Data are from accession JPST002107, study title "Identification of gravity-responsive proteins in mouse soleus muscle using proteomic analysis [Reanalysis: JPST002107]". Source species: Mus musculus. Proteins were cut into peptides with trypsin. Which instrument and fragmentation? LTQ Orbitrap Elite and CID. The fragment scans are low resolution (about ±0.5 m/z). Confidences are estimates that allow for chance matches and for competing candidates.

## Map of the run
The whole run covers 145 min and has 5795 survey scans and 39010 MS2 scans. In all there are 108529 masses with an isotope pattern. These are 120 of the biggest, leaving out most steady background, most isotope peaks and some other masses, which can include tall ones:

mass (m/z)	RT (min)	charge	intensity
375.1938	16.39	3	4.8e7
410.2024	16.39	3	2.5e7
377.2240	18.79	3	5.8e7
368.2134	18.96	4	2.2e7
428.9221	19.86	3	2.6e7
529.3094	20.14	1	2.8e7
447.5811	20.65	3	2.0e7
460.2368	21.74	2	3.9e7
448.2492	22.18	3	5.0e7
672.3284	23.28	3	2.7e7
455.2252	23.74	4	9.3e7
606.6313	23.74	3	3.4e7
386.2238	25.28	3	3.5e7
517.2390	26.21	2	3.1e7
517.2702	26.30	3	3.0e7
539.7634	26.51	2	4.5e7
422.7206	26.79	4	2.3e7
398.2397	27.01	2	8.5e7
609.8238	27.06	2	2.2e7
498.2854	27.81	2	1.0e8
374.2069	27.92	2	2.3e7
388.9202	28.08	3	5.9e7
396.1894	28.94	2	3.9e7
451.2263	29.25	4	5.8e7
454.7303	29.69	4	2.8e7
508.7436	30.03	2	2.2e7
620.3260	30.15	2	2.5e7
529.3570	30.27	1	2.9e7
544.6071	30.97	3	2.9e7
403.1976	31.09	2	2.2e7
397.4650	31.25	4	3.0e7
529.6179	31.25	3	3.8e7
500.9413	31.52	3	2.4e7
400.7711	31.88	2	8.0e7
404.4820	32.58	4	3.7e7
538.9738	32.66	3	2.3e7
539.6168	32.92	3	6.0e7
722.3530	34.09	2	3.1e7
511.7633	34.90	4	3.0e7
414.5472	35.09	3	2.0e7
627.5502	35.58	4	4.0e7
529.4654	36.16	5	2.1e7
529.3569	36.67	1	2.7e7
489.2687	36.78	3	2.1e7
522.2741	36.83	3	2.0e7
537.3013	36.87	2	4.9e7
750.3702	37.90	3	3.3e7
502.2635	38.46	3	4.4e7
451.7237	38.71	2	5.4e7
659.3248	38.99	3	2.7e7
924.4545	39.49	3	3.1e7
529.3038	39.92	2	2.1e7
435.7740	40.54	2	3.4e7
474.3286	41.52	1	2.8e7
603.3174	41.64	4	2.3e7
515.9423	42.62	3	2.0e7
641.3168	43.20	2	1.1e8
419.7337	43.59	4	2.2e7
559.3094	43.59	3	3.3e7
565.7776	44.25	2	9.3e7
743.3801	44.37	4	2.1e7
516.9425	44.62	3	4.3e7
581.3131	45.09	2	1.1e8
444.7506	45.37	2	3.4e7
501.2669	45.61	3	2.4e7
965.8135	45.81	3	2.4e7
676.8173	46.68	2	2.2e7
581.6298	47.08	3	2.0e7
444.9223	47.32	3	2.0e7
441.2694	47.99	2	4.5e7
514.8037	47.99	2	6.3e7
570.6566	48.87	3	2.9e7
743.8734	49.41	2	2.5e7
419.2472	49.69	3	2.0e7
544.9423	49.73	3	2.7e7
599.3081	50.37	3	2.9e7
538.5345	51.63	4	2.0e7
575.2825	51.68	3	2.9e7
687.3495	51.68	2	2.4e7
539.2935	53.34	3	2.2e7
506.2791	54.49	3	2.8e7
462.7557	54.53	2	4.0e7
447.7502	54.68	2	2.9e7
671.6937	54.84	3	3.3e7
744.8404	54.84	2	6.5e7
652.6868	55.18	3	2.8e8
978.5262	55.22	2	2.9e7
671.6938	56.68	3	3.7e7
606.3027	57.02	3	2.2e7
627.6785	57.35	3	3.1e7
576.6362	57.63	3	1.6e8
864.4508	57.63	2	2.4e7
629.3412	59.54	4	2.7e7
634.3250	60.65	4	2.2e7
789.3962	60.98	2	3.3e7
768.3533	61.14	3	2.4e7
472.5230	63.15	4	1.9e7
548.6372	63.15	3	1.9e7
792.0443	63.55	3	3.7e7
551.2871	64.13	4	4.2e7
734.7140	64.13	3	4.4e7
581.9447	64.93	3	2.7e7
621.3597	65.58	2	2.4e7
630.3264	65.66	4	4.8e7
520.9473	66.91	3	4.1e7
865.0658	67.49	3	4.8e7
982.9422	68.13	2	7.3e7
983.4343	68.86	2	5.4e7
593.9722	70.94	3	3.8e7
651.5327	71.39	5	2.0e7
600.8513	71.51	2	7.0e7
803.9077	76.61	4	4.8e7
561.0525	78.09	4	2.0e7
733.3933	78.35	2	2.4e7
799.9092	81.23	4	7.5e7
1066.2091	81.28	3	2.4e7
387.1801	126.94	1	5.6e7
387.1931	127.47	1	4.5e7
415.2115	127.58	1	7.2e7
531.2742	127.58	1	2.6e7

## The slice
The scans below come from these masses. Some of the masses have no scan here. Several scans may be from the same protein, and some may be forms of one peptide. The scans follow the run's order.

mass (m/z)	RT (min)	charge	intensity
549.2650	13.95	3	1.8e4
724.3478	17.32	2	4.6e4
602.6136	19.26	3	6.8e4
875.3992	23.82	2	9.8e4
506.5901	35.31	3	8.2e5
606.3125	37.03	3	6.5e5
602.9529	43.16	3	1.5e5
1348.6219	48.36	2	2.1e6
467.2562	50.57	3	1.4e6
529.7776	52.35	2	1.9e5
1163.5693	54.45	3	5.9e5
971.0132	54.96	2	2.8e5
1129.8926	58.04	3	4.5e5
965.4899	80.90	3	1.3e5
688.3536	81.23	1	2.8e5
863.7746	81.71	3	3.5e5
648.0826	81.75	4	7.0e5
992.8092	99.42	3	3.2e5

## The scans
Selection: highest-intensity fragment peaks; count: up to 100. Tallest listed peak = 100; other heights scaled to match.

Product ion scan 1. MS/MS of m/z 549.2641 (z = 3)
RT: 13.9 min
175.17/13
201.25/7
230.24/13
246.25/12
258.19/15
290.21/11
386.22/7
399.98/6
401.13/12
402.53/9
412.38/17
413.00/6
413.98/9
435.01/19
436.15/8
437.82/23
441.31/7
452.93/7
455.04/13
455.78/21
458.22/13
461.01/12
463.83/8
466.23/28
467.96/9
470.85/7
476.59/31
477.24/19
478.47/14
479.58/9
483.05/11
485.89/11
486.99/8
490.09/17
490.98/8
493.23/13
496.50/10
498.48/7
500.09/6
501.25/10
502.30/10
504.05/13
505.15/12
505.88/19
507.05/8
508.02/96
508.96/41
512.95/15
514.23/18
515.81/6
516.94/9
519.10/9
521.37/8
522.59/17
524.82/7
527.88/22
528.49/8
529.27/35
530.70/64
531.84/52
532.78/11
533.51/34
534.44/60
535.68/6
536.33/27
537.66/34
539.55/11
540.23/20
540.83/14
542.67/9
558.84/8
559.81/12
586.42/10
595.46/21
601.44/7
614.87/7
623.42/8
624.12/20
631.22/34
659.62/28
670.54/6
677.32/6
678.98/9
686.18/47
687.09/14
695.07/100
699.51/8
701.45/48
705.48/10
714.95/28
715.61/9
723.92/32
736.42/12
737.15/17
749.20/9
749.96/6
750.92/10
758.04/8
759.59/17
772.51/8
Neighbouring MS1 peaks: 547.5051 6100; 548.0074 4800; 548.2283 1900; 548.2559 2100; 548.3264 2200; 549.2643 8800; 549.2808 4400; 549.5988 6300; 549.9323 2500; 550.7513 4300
Labelled peaks: nothing assigned
Call: unidentified

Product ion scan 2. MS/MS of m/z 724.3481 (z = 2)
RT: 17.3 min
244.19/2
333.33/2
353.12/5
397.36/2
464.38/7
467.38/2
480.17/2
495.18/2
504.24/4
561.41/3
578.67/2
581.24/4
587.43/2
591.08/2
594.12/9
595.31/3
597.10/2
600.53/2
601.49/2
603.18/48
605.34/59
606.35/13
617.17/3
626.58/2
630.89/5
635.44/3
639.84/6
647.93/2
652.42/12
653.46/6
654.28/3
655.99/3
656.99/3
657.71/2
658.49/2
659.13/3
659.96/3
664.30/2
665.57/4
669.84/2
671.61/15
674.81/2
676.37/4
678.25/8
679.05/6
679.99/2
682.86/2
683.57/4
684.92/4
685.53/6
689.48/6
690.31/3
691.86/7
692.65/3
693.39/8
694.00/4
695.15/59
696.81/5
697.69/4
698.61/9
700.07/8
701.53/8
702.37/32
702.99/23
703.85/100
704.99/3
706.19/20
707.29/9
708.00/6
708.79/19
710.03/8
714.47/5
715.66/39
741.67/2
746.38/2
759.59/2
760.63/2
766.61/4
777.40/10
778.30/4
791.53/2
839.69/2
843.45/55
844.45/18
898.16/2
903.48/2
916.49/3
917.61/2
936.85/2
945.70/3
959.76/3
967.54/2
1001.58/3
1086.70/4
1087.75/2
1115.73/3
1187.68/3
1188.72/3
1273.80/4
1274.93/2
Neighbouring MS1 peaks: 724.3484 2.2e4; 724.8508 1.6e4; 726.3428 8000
Labelled peaks:
605.34	y6
843.45	b8
603.18	y12(2+)
715.66	precursor-H2O(2+)
844.45	b8 M+1
671.61	b6
606.35	y6 M+1
777.40	y8
594.12	y12-H2O(2+)
504.24	y5
778.30	y8 M+1
1273.80	b13
1115.73	b11
1187.68	y12-NH3
1001.58	b10
1188.72	y12-NH3 M+1
1274.93	b13 M+1
Call: [Carbamidomethyl]-GETGLRGDTGNTGR
Confidence: uncertain
Runners-up: GE[Carbamidomethyl]TGLRGDTGNTGR [outside chance]
The peaks do not settle the modification site.
From: Collagen alpha-2(I) chain (Col1a2, Q01149), if the peptide is right

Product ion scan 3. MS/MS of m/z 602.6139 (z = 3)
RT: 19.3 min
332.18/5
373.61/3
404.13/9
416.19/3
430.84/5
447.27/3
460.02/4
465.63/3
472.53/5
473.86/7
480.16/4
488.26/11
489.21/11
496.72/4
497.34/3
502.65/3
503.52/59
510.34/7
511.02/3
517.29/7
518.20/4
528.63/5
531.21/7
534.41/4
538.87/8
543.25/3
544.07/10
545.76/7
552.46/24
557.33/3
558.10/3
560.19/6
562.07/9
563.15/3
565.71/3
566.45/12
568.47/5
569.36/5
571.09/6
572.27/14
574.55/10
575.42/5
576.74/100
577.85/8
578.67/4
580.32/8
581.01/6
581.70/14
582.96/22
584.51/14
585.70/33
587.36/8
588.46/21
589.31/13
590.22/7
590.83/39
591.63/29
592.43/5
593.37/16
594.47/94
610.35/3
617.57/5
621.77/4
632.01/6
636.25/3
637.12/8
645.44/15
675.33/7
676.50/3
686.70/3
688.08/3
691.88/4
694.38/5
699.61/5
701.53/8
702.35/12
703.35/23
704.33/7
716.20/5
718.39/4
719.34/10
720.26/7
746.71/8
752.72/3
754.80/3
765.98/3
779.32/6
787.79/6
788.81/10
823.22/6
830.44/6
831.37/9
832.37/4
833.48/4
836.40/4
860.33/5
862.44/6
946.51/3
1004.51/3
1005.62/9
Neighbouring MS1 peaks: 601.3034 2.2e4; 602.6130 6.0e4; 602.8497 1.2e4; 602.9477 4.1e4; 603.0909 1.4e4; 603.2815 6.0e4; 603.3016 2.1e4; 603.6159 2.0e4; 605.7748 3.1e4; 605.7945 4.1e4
Labelled peaks:
552.46	b10(2+)
703.35	y6
588.46	y5
645.44	b12(2+)
566.45	y10(2+)
488.26	b9(2+)
831.37	y7
404.13	y3
704.33	y6 M+1
675.33	b6
517.29	y4
860.33	b8
832.37	y7 M+1
676.50	b6 M+1
946.51	y8
Call: [Carbamidomethyl]-SSSRAEANDQDAIQEK
Confidence: favoured
Runners-up: SSSRAE[Carbamidomethyl]ANDQDAIQEK [outside chance]
The peaks do not settle the modification site.
From: Myotilin (Myot, Q9JIF9)

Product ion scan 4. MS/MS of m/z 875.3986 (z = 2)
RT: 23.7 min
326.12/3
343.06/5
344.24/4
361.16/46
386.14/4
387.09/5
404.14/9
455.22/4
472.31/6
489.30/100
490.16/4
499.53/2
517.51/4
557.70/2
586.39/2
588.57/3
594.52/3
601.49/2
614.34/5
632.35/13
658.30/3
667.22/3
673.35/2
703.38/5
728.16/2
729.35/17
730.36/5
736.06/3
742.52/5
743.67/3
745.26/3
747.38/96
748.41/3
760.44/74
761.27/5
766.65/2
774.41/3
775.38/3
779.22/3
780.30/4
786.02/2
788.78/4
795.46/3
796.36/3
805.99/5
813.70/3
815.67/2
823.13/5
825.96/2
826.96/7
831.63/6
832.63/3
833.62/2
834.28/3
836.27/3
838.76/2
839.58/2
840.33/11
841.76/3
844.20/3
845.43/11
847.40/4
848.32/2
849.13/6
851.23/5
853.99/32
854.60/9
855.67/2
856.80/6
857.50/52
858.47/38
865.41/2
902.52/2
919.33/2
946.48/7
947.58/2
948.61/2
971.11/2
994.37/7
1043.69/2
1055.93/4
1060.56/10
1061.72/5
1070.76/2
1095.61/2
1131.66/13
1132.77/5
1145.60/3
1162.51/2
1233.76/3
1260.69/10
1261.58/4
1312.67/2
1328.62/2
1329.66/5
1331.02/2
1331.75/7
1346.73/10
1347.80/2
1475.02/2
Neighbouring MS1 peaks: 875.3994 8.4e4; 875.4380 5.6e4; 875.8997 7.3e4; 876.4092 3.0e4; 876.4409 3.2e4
Labelled peaks:
1131.66	y10
1060.56	y9
1260.69	y11
1346.73	b13
404.14	y3
1331.75	y12
946.48	y8
472.31	b5-H2O
831.63	y7
1132.77	y10 M+1
703.38	y6
1061.72	y9 M+1
1329.66	b13-NH3
1261.58	y11 M+1
517.51	y4
832.63	y7 M+1
1233.76	b12
1145.60	b11-NH3
588.57	y5
947.58	y8 M+1
1162.51	b11
673.35	b7-NH3
1347.80	b13 M+1
902.52	b9-NH3
1328.62	b13-H2O
Call: SSSR[Deamidated]AEANDQDAIQEK
Confidence: probable
From: Myotilin (Myot, Q9JIF9)

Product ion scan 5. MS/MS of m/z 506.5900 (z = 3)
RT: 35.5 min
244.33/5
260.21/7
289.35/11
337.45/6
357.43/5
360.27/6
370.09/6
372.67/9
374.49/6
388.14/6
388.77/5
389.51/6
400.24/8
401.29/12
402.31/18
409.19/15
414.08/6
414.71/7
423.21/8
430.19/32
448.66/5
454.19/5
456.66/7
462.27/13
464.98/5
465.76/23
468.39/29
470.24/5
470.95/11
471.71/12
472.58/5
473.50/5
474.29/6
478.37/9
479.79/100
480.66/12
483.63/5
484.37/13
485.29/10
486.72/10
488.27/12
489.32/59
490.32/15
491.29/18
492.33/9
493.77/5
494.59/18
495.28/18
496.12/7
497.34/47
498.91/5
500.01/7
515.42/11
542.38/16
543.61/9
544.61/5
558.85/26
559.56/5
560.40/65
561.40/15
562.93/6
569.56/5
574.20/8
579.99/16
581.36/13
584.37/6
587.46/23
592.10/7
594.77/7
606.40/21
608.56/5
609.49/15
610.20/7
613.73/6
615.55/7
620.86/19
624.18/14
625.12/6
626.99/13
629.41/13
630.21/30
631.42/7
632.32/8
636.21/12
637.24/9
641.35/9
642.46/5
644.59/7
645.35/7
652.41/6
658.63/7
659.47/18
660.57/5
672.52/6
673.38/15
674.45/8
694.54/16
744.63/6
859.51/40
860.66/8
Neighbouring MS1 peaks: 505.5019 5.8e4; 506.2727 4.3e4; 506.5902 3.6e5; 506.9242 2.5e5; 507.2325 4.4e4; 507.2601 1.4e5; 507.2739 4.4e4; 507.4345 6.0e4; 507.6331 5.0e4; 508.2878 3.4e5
Labelled peaks:
479.79	b9(2+)
560.40	y5
489.32	y4
859.51	b8
430.19	b8(2+)
558.85	b11(2+)
402.31	y3
659.47	y6
542.38	y5-H2O
673.38	b6
490.32	y4 M+1
561.40	y5 M+1
515.42	b10(2+)
289.35	y2
470.95	b9-H2O(2+)
372.67	b7(2+)
860.66	b8 M+1
674.45	b6 M+1
660.57	y6 M+1
Call: K[Carbamidomethyl]ATDAEADVASLNR
Confidence: uncertain
Runners-up: [Carbamidomethyl]-KATDAEADVASLNR [outside chance]; KATDAE[Carbamidomethyl]ADVASLNR [outside chance]; KATD[Carbamidomethyl]AEADVASLNR [outside chance]
The peaks do not settle the modification site.
From: Tropomyosin beta chain (Tpm2, P58774) (or a close relative), if the peptide is right

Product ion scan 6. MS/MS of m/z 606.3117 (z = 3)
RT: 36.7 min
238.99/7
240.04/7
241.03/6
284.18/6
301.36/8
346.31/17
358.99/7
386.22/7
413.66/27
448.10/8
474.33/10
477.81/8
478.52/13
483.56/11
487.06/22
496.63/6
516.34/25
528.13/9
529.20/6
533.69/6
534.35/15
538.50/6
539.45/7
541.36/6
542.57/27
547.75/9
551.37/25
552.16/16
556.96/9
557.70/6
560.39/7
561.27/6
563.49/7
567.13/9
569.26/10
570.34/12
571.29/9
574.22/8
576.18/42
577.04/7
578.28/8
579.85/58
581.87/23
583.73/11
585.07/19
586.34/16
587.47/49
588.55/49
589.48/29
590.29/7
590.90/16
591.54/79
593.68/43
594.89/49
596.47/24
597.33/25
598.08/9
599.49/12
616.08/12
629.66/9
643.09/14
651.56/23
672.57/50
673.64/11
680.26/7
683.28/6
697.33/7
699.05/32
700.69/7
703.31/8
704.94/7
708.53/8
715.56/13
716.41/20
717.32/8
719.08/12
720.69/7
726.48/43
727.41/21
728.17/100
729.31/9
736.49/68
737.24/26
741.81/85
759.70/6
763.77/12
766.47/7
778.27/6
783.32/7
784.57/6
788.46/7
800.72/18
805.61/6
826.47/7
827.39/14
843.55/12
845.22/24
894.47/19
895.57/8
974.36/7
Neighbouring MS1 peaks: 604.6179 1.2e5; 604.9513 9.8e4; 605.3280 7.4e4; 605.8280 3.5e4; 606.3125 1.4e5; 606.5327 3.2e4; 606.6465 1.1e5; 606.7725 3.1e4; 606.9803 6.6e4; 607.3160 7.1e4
Labelled peaks:
736.49	y12(2+)
672.57	y11(2+)
587.47	y5
699.05	b11-H2O(2+)
516.34	y4
551.37	y9(2+)
845.22	b6
651.56	b10(2+)
487.06	y8(2+)
716.41	b5
800.72	y13(2+)
346.31	b2
715.56	y6
570.34	b4-NH3 or y5-NH3
843.55	y7
616.08	y10(2+) or b9(2+)
569.26	b4-H2O or y5-H2O
474.33	b3
717.32	b5 M+1
974.36	b7
Call: [Carbamidomethyl]-C[Carbamidomethyl]KQLEEEQQALQKK
Confidence: favoured
Runners-up: C[Carbamidomethyl]K[Carbamidomethyl]QLEEEQQALQKK [outside chance]
The peaks do not settle the modification site.
From: Tropomyosin beta chain (Tpm2, P58774)

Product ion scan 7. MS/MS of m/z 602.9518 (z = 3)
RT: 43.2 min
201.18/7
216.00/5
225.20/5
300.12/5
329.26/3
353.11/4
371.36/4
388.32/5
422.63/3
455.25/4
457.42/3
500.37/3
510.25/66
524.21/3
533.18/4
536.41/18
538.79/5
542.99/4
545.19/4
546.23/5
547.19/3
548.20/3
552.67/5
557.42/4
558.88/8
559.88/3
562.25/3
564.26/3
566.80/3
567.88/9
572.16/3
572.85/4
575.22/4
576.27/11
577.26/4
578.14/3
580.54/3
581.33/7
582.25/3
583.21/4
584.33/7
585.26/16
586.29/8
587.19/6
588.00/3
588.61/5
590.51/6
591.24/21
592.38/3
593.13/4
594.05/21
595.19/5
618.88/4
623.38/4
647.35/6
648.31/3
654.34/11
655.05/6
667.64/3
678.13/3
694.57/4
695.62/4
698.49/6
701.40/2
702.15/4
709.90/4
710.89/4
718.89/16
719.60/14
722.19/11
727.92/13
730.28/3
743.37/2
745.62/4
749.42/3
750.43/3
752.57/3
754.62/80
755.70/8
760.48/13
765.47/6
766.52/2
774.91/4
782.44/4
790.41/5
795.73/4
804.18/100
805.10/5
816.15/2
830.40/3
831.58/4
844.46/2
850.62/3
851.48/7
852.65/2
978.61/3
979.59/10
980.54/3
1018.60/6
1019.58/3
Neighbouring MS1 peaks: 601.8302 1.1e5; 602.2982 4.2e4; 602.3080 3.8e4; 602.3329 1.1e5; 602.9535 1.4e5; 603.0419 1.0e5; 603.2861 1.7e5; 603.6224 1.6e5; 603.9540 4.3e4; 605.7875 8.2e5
Labelled peaks:
804.18	y14(2+)
754.62	y13(2+)
536.41	y14(3+)
718.89	y12(2+)
760.48	y6
654.34	y11(2+)
201.18	b2
647.35	y5
300.12	b3
648.31	y5 M+1
Call: AEVAESKC[Carbamidomethyl]GDLEEELK
Confidence: secure
From: Tropomyosin beta chain (Tpm2, P58774)

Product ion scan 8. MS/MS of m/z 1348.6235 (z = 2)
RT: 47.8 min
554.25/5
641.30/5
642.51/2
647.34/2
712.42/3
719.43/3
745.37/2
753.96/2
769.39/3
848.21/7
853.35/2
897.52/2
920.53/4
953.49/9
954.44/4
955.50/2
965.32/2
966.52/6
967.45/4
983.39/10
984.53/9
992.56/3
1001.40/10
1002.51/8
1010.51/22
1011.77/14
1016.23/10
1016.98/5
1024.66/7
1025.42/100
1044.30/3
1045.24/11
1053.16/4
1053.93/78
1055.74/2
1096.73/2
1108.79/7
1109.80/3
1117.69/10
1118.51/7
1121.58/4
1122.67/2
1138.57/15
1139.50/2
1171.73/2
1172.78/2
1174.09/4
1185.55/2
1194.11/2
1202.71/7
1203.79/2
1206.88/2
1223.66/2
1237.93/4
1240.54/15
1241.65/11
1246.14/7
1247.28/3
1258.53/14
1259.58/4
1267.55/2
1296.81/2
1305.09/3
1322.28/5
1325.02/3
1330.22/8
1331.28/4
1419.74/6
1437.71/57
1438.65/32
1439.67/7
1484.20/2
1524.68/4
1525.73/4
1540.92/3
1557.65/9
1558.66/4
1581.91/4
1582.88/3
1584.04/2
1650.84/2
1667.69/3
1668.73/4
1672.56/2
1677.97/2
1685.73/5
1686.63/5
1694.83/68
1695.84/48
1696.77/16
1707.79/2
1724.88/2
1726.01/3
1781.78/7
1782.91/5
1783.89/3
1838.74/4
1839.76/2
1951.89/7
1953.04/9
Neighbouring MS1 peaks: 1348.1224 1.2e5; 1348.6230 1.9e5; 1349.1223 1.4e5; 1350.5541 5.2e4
Labelled peaks: nothing assigned
Call: no reliable match

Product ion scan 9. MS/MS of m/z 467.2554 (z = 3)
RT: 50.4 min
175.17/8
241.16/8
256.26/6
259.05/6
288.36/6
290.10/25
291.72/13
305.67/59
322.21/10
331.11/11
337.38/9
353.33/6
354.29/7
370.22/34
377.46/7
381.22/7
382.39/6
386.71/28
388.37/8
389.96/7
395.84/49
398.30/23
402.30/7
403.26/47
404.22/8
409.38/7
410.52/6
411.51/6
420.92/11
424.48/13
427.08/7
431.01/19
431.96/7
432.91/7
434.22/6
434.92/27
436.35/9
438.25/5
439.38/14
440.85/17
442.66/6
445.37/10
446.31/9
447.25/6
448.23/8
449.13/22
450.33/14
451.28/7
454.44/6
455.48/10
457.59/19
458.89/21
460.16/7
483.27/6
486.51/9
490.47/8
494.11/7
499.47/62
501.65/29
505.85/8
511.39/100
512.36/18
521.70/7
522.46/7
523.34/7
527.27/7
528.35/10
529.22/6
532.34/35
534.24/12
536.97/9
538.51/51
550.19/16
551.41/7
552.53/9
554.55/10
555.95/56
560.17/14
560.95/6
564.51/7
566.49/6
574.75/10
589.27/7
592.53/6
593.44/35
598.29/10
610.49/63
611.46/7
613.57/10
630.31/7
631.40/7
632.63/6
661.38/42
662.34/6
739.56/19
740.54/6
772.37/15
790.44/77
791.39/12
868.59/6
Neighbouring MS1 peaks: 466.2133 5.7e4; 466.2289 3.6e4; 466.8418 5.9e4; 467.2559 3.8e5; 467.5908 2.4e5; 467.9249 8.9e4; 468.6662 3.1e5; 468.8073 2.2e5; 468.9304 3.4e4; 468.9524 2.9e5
Labelled peaks:
511.39	b4
790.44	y6
610.49	b5
499.47	b8(2+)
305.67	b5(2+)
555.95	b9(2+)
395.84	y6(2+)
403.26	y3
661.38	y5
532.34	y4
370.22	b6(2+) or a3
434.92	b7(2+)
290.10	y2
398.30	b3
739.56	b6
512.36	b4 M+1
791.39	y6 M+1
445.37	y7(2+)
613.57	b10(2+) or y10-H2O(2+)
404.22	y3 M+1
175.17	y1
611.46	b5 M+1
662.34	y5 M+1
740.54	b6 M+1
868.59	b7
Call: RIQLVEEELDR
Confidence: secure
From: Tropomyosin beta chain (Tpm2, P58774) (or a close relative)

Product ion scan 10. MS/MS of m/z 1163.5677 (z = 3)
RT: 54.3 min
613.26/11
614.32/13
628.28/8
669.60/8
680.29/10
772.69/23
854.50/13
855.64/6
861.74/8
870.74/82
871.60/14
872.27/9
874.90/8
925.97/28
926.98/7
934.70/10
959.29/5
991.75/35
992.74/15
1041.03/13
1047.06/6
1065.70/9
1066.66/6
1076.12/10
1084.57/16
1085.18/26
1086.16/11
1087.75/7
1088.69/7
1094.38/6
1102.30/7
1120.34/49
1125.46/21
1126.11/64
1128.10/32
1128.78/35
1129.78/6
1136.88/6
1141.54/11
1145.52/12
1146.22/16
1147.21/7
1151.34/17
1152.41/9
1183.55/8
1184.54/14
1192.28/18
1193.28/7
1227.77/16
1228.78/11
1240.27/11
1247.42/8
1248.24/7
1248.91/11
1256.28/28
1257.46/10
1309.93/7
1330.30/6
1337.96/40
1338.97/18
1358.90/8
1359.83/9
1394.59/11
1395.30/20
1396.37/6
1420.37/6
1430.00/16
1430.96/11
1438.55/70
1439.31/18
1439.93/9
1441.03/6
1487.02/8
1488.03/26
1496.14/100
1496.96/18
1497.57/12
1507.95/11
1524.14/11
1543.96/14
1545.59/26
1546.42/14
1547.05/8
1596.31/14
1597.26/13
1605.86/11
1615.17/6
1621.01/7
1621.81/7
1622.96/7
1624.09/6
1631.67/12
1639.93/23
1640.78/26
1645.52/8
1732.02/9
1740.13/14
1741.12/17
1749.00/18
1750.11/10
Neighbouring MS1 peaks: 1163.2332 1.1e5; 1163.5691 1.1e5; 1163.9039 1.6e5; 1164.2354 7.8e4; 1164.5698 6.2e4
Labelled peaks:
1496.14	y28(2+)
870.74	y17(2+)
1438.55	y27(2+)
1126.11	y32(3+)
1337.96	y25(2+)
991.75	y19(2+)
1128.10	y22(2+)
1256.28	y24(2+)
1545.59	y29(2+)
772.69	y15(2+)
1639.93	y31(2+)
1395.30	y26(2+)
1192.28	y23(2+)
1227.77	y12
1084.57	y21(2+)
1596.31	y30(2+)
1543.96	y15
1041.03	y20(2+)
854.50	y8
613.26	b6
1524.14	b29(2+)
1228.78	y12 M+1
934.70	y18(2+)
669.60	y6
855.64	y8 M+1
Call: IPSTVDSN[Deamidated]YQQSSVNQPVNAMSSQAANARPTPK
Confidence: outside chance
Runners-up: IPSTVDSNYQQSSVNQPVNAMSSQAANARPTPK via the M+1 peak [outside chance]; IPSTVDSNYQ[Deamidated]QSSVNQPVNAMSSQAANARPTPK [outside chance]; IPSTVDSNYQQ[Deamidated]SSVNQPVNAMSSQAANARPTPK [outside chance]
From: Myotilin (Myot, Q9JIF9), if the peptide is right

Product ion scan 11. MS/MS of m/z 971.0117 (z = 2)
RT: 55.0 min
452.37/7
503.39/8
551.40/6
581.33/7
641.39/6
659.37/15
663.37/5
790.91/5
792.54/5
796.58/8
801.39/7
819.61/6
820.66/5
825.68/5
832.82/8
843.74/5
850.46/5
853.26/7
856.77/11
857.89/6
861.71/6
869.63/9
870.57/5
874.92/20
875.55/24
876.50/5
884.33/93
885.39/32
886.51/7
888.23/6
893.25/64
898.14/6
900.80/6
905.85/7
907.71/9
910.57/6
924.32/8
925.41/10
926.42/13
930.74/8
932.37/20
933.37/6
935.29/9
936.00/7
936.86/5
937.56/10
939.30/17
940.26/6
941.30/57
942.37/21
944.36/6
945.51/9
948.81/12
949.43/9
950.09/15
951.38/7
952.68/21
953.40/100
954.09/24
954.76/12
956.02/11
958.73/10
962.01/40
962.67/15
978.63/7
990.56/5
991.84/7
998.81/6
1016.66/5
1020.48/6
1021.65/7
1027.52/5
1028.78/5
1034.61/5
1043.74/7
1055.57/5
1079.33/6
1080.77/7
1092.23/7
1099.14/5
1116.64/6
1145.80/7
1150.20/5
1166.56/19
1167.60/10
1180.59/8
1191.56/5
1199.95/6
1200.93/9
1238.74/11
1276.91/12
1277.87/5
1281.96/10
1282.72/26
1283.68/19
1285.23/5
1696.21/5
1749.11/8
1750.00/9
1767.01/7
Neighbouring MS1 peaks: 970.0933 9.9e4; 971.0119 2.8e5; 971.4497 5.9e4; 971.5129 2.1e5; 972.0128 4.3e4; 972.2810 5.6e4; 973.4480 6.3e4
Labelled peaks:
884.33	b14(2+)
962.01	precursor-H2O(2+)
1282.72	b10
1283.68	b10 M+1
659.37	y5
925.41	b7
796.58	b6
503.39	y4
1767.01	b14
551.40	b4-NH3
641.39	y5-H2O
1016.66	y8
Call: [Carbamidomethyl]-RIQLVEEELDRAQER
Confidence: uncertain
Runners-up: RIQLVE[Carbamidomethyl]EELDRAQER [outside chance]
The peaks do not settle the modification site.
From: Tropomyosin beta chain (Tpm2, P58774) (or a close relative), if the peptide is right

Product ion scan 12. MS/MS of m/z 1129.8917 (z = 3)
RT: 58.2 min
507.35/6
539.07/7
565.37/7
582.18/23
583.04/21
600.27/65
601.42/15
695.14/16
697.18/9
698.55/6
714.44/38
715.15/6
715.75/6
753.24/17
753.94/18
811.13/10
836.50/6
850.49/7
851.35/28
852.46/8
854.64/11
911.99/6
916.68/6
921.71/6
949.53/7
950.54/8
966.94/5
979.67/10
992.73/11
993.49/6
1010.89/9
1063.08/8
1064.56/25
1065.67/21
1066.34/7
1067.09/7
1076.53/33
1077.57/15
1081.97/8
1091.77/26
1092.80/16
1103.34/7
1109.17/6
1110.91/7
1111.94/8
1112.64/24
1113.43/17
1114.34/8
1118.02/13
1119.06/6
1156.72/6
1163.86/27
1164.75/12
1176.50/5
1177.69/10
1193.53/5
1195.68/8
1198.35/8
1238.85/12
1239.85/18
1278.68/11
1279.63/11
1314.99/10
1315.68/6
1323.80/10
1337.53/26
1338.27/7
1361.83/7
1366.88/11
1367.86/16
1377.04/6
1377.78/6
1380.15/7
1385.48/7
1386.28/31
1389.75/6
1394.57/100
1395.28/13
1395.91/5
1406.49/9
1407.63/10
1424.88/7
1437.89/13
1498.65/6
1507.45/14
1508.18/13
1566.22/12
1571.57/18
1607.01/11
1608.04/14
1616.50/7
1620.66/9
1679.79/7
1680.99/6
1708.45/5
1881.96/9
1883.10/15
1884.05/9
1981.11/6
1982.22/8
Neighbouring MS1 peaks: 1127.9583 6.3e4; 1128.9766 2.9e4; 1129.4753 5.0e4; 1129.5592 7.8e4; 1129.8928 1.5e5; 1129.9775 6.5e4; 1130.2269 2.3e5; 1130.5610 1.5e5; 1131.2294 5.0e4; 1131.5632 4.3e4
Labelled peaks:
1394.57	b26(2+)
600.27	y5
714.44	y6
1076.53	y9
851.35	y7
1091.77	b11
1337.53	b25(2+)
1112.64	b21(2+)
1571.57	b29(2+)
1092.80	b11 M+1
601.42	y5 M+1
1077.57	y9 M+1
1507.45	b28(2+)
1437.89	b14
1238.85	b12
1278.68	y11
1607.01	b30(2+) or y30-H2O(2+)
854.64	y15(2+)
1279.63	y11 M+1
1366.88	b13
992.73	b10
979.67	y8
811.13	y14(2+)
1010.89	y18(2+)
1620.66	y14
1406.49	y12
1881.96	b18
1982.22	b19 M+1
852.46	y7 M+1
1195.68	b23-H2O(2+)
1198.35	y21(2+)
850.49	b8
1679.79	b16
1361.83	y25(2+)
1389.75	y12-NH3
1981.11	b19
921.71	b9
Call: RLLGPQNAAAVFQAQNSDVQDSPQHNPEQAR via the M+1 peak
Confidence: probable
From: Myotilin (Myot, Q9JIF9)

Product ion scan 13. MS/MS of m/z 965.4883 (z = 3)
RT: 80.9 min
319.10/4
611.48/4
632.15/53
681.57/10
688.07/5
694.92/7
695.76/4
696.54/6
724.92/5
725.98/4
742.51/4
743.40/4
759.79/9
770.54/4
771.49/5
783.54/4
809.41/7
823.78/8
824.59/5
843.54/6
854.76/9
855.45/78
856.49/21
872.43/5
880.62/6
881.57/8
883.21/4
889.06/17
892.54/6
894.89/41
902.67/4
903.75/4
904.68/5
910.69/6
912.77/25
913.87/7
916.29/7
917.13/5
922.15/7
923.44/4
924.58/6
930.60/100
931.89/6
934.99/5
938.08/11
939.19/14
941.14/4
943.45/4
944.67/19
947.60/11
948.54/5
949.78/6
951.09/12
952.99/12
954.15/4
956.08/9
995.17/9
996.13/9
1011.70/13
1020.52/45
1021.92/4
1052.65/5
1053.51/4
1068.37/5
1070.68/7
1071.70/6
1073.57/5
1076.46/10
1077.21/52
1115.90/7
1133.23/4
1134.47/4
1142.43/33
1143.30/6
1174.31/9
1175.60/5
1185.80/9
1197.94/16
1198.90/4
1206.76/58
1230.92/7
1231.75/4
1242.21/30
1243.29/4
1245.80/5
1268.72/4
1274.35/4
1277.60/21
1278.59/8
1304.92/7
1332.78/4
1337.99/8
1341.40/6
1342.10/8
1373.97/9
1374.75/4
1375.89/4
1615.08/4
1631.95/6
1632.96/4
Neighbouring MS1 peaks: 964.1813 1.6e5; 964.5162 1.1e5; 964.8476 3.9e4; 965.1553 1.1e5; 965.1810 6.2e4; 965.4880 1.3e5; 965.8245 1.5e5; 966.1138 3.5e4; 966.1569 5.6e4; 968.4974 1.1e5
Labelled peaks:
855.45	b8
1206.76	y21(2+)
632.15	y11(2+)
1077.21	y19(2+)
1020.52	y18(2+)
894.89	y24(3+)
1142.43	y20(2+)
1242.21	y22(2+)
912.77	y16(2+)
856.49	b8 M+1
1277.60	y23(2+)
1197.94	y21-H2O(2+) or y21-NH3(2+)
1011.70	y18-H2O(2+)
681.57	y12(2+)
1076.46	y9-H2O
956.08	y17(2+)
854.76	y15(2+)
724.92	y13(2+)
742.51	b7
611.48	b6
319.10	y3
Call: LVQAAQMLQ[Deamidated]SDPYSVPARDYLIDGSR
Confidence: probable
From: Vinculin (Vcl, Q64727)

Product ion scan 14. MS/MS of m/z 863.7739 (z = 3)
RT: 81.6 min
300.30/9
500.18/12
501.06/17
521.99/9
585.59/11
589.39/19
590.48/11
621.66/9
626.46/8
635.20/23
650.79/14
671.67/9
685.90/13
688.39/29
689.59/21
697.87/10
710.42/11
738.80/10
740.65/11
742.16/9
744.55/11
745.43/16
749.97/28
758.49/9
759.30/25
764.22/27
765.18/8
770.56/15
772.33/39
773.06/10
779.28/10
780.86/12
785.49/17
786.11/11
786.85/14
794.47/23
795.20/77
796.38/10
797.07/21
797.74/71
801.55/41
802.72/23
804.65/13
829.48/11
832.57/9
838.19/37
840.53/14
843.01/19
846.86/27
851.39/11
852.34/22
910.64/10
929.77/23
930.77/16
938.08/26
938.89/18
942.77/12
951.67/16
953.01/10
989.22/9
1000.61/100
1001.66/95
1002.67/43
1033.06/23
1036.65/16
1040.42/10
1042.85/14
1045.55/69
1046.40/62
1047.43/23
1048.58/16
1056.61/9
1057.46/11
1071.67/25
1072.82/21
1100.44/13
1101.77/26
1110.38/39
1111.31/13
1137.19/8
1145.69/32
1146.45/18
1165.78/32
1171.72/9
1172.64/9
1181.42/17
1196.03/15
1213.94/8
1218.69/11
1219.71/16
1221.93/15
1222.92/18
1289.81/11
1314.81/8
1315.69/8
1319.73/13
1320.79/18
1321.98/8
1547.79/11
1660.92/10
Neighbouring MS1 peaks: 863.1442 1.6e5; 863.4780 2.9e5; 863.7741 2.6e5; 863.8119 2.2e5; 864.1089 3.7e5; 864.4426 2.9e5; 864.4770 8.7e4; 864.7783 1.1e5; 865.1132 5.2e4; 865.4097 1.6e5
Relative to scan 7, this peptide measures about 782.47 Da heavier. Recurring here: that scan's b3. Shifted by that mass, divided by the ion's charge: scan 7's y11(2+) to 1045.55 (y18(2+) here), y12(2+) to 1110.38 (y19(2+) here), y13(2+) to 1145.69 (y20(2+) here).
Labelled peaks:
1045.55	y18(2+)
801.55	y7
772.33	y13(2+)
1110.38	y19(2+)
1165.78	b21(2+)
1145.69	y20(2+)
688.39	y6
938.08	y16(2+)
802.72	y7 M+1
589.39	y5
951.67	b17(2+)
650.79	y11(2+)
1042.85	y9 or b19-H2O(2+)
500.18	b5
1547.79	b14
740.65	y19(3+)
829.48	y14(2+)
1660.92	b15
300.30	b3
1171.72	y10
521.99	y9(2+)
1213.94	b22-NH3(2+)
Call: AEVAESKC[Carbamidomethyl]GDLEEELKIVTNNLK
Confidence: secure
From: Tropomyosin beta chain (Tpm2, P58774)

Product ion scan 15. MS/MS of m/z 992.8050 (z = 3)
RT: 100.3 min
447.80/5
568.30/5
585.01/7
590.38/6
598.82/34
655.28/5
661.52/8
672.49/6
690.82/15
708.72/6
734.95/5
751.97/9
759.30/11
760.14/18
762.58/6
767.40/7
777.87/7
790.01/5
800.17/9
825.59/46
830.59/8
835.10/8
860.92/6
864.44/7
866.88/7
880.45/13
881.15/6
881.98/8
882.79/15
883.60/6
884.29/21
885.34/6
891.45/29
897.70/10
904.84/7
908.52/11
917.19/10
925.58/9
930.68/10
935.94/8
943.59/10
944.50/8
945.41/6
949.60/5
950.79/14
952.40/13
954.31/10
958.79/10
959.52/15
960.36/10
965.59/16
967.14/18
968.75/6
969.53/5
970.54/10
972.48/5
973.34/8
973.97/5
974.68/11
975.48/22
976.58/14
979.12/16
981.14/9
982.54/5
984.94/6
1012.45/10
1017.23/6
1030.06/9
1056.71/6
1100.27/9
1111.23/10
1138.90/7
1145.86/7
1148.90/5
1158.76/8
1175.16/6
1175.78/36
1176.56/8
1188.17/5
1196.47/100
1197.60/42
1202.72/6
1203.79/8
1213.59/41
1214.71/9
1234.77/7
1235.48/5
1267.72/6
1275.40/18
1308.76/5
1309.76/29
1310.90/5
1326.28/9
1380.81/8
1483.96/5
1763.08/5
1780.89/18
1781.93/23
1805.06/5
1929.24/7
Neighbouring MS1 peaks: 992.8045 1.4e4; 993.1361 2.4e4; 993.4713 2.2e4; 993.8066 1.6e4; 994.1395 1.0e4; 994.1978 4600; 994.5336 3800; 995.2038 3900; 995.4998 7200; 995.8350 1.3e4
Labelled peaks:
1196.47	y10
825.59	b16-H2O(2+)
1197.60	y10 M+1
598.82	y10(2+)
1309.76	y11
891.45	b17(2+)
1781.93	b17 M+1
884.29	y7
1780.89	b17
690.82	b13(2+)
930.68	b18-H2O(2+)
1012.45	y8
1100.27	y20(2+)
881.98	b17-H2O(2+)
1380.81	b13
777.87	b15(2+)
1234.77	b23(2+)
1267.72	b12
885.34	y7 M+1
1056.71	y19(2+)
1310.90	y11 M+1
973.97	b19-H2O(2+)
972.48	y17(2+)
Call: VTATYNQSPASFLSSILPSQPDYC[Carbamidomethyl]N[Deamidated]SK
Confidence: probable
From: Myotilin (Myot, Q9JIF9)

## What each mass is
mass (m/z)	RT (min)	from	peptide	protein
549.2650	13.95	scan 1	unknown	-
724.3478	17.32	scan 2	[Carbamidomethyl]-GETGLRGDTGNTGR (uncertain)	Col1a2, if the peptide is right
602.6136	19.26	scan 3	[Carbamidomethyl]-SSSRAEANDQDAIQEK (site uncertain)	Myot
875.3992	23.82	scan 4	SSSR[Deamidated]AEANDQDAIQEK	Myot
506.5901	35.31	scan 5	K[Carbamidomethyl]ATDAEADVASLNR (only a guess)	Tpm2 (or a close relative), if the peptide is right
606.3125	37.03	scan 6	[Carbamidomethyl]-C[Carbamidomethyl]KQLEEEQQALQKK (site uncertain)	Tpm2
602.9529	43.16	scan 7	AEVAESKC[Carbamidomethyl]GDLEEELK	Tpm2
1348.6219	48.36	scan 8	unknown	-
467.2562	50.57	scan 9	RIQLVEEELDR	Tpm2 (or a close relative)
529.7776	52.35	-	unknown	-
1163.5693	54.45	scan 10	IPSTVDSN[Deamidated]YQQSSVNQPVNAMSSQAANARPTPK (only a guess)	Myot, if the peptide is right
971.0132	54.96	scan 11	[Carbamidomethyl]-RIQLVEEELDRAQER (only a guess)	Tpm2 (or a close relative), if the peptide is right
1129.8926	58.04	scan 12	RLLGPQNAAAVFQAQNSDVQDSPQHNPEQAR via the M+1 peak	Myot
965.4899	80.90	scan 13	LVQAAQMLQ[Deamidated]SDPYSVPARDYLIDGSR	Vcl
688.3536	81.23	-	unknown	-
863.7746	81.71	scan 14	AEVAESKC[Carbamidomethyl]GDLEEELKIVTNNLK	Tpm2
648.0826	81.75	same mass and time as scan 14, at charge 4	AEVAESKC[Carbamidomethyl]GDLEEELKIVTNNLK	Tpm2
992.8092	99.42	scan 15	VTATYNQSPASFLSSILPSQPDYC[Carbamidomethyl]N[Deamidated]SK	Myot

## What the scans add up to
- Scans 3, 4, 12 and 15: 3 peptides of Myotilin (Myot, Q9JIF9). These scans cover residues 84-110, 187-217 and 229-244 of its 496 residues. Scan 10 may belong here too.
- Scans 6, 7, 9 and 14: 4 peptides of Tropomyosin beta chain (Tpm2, P58774). These scans cover residues 36-49, 91-101 and 183-205 of its 284 residues. 1 of the peptides could also come from a close relative. Scans 5 and 11 may belong here too.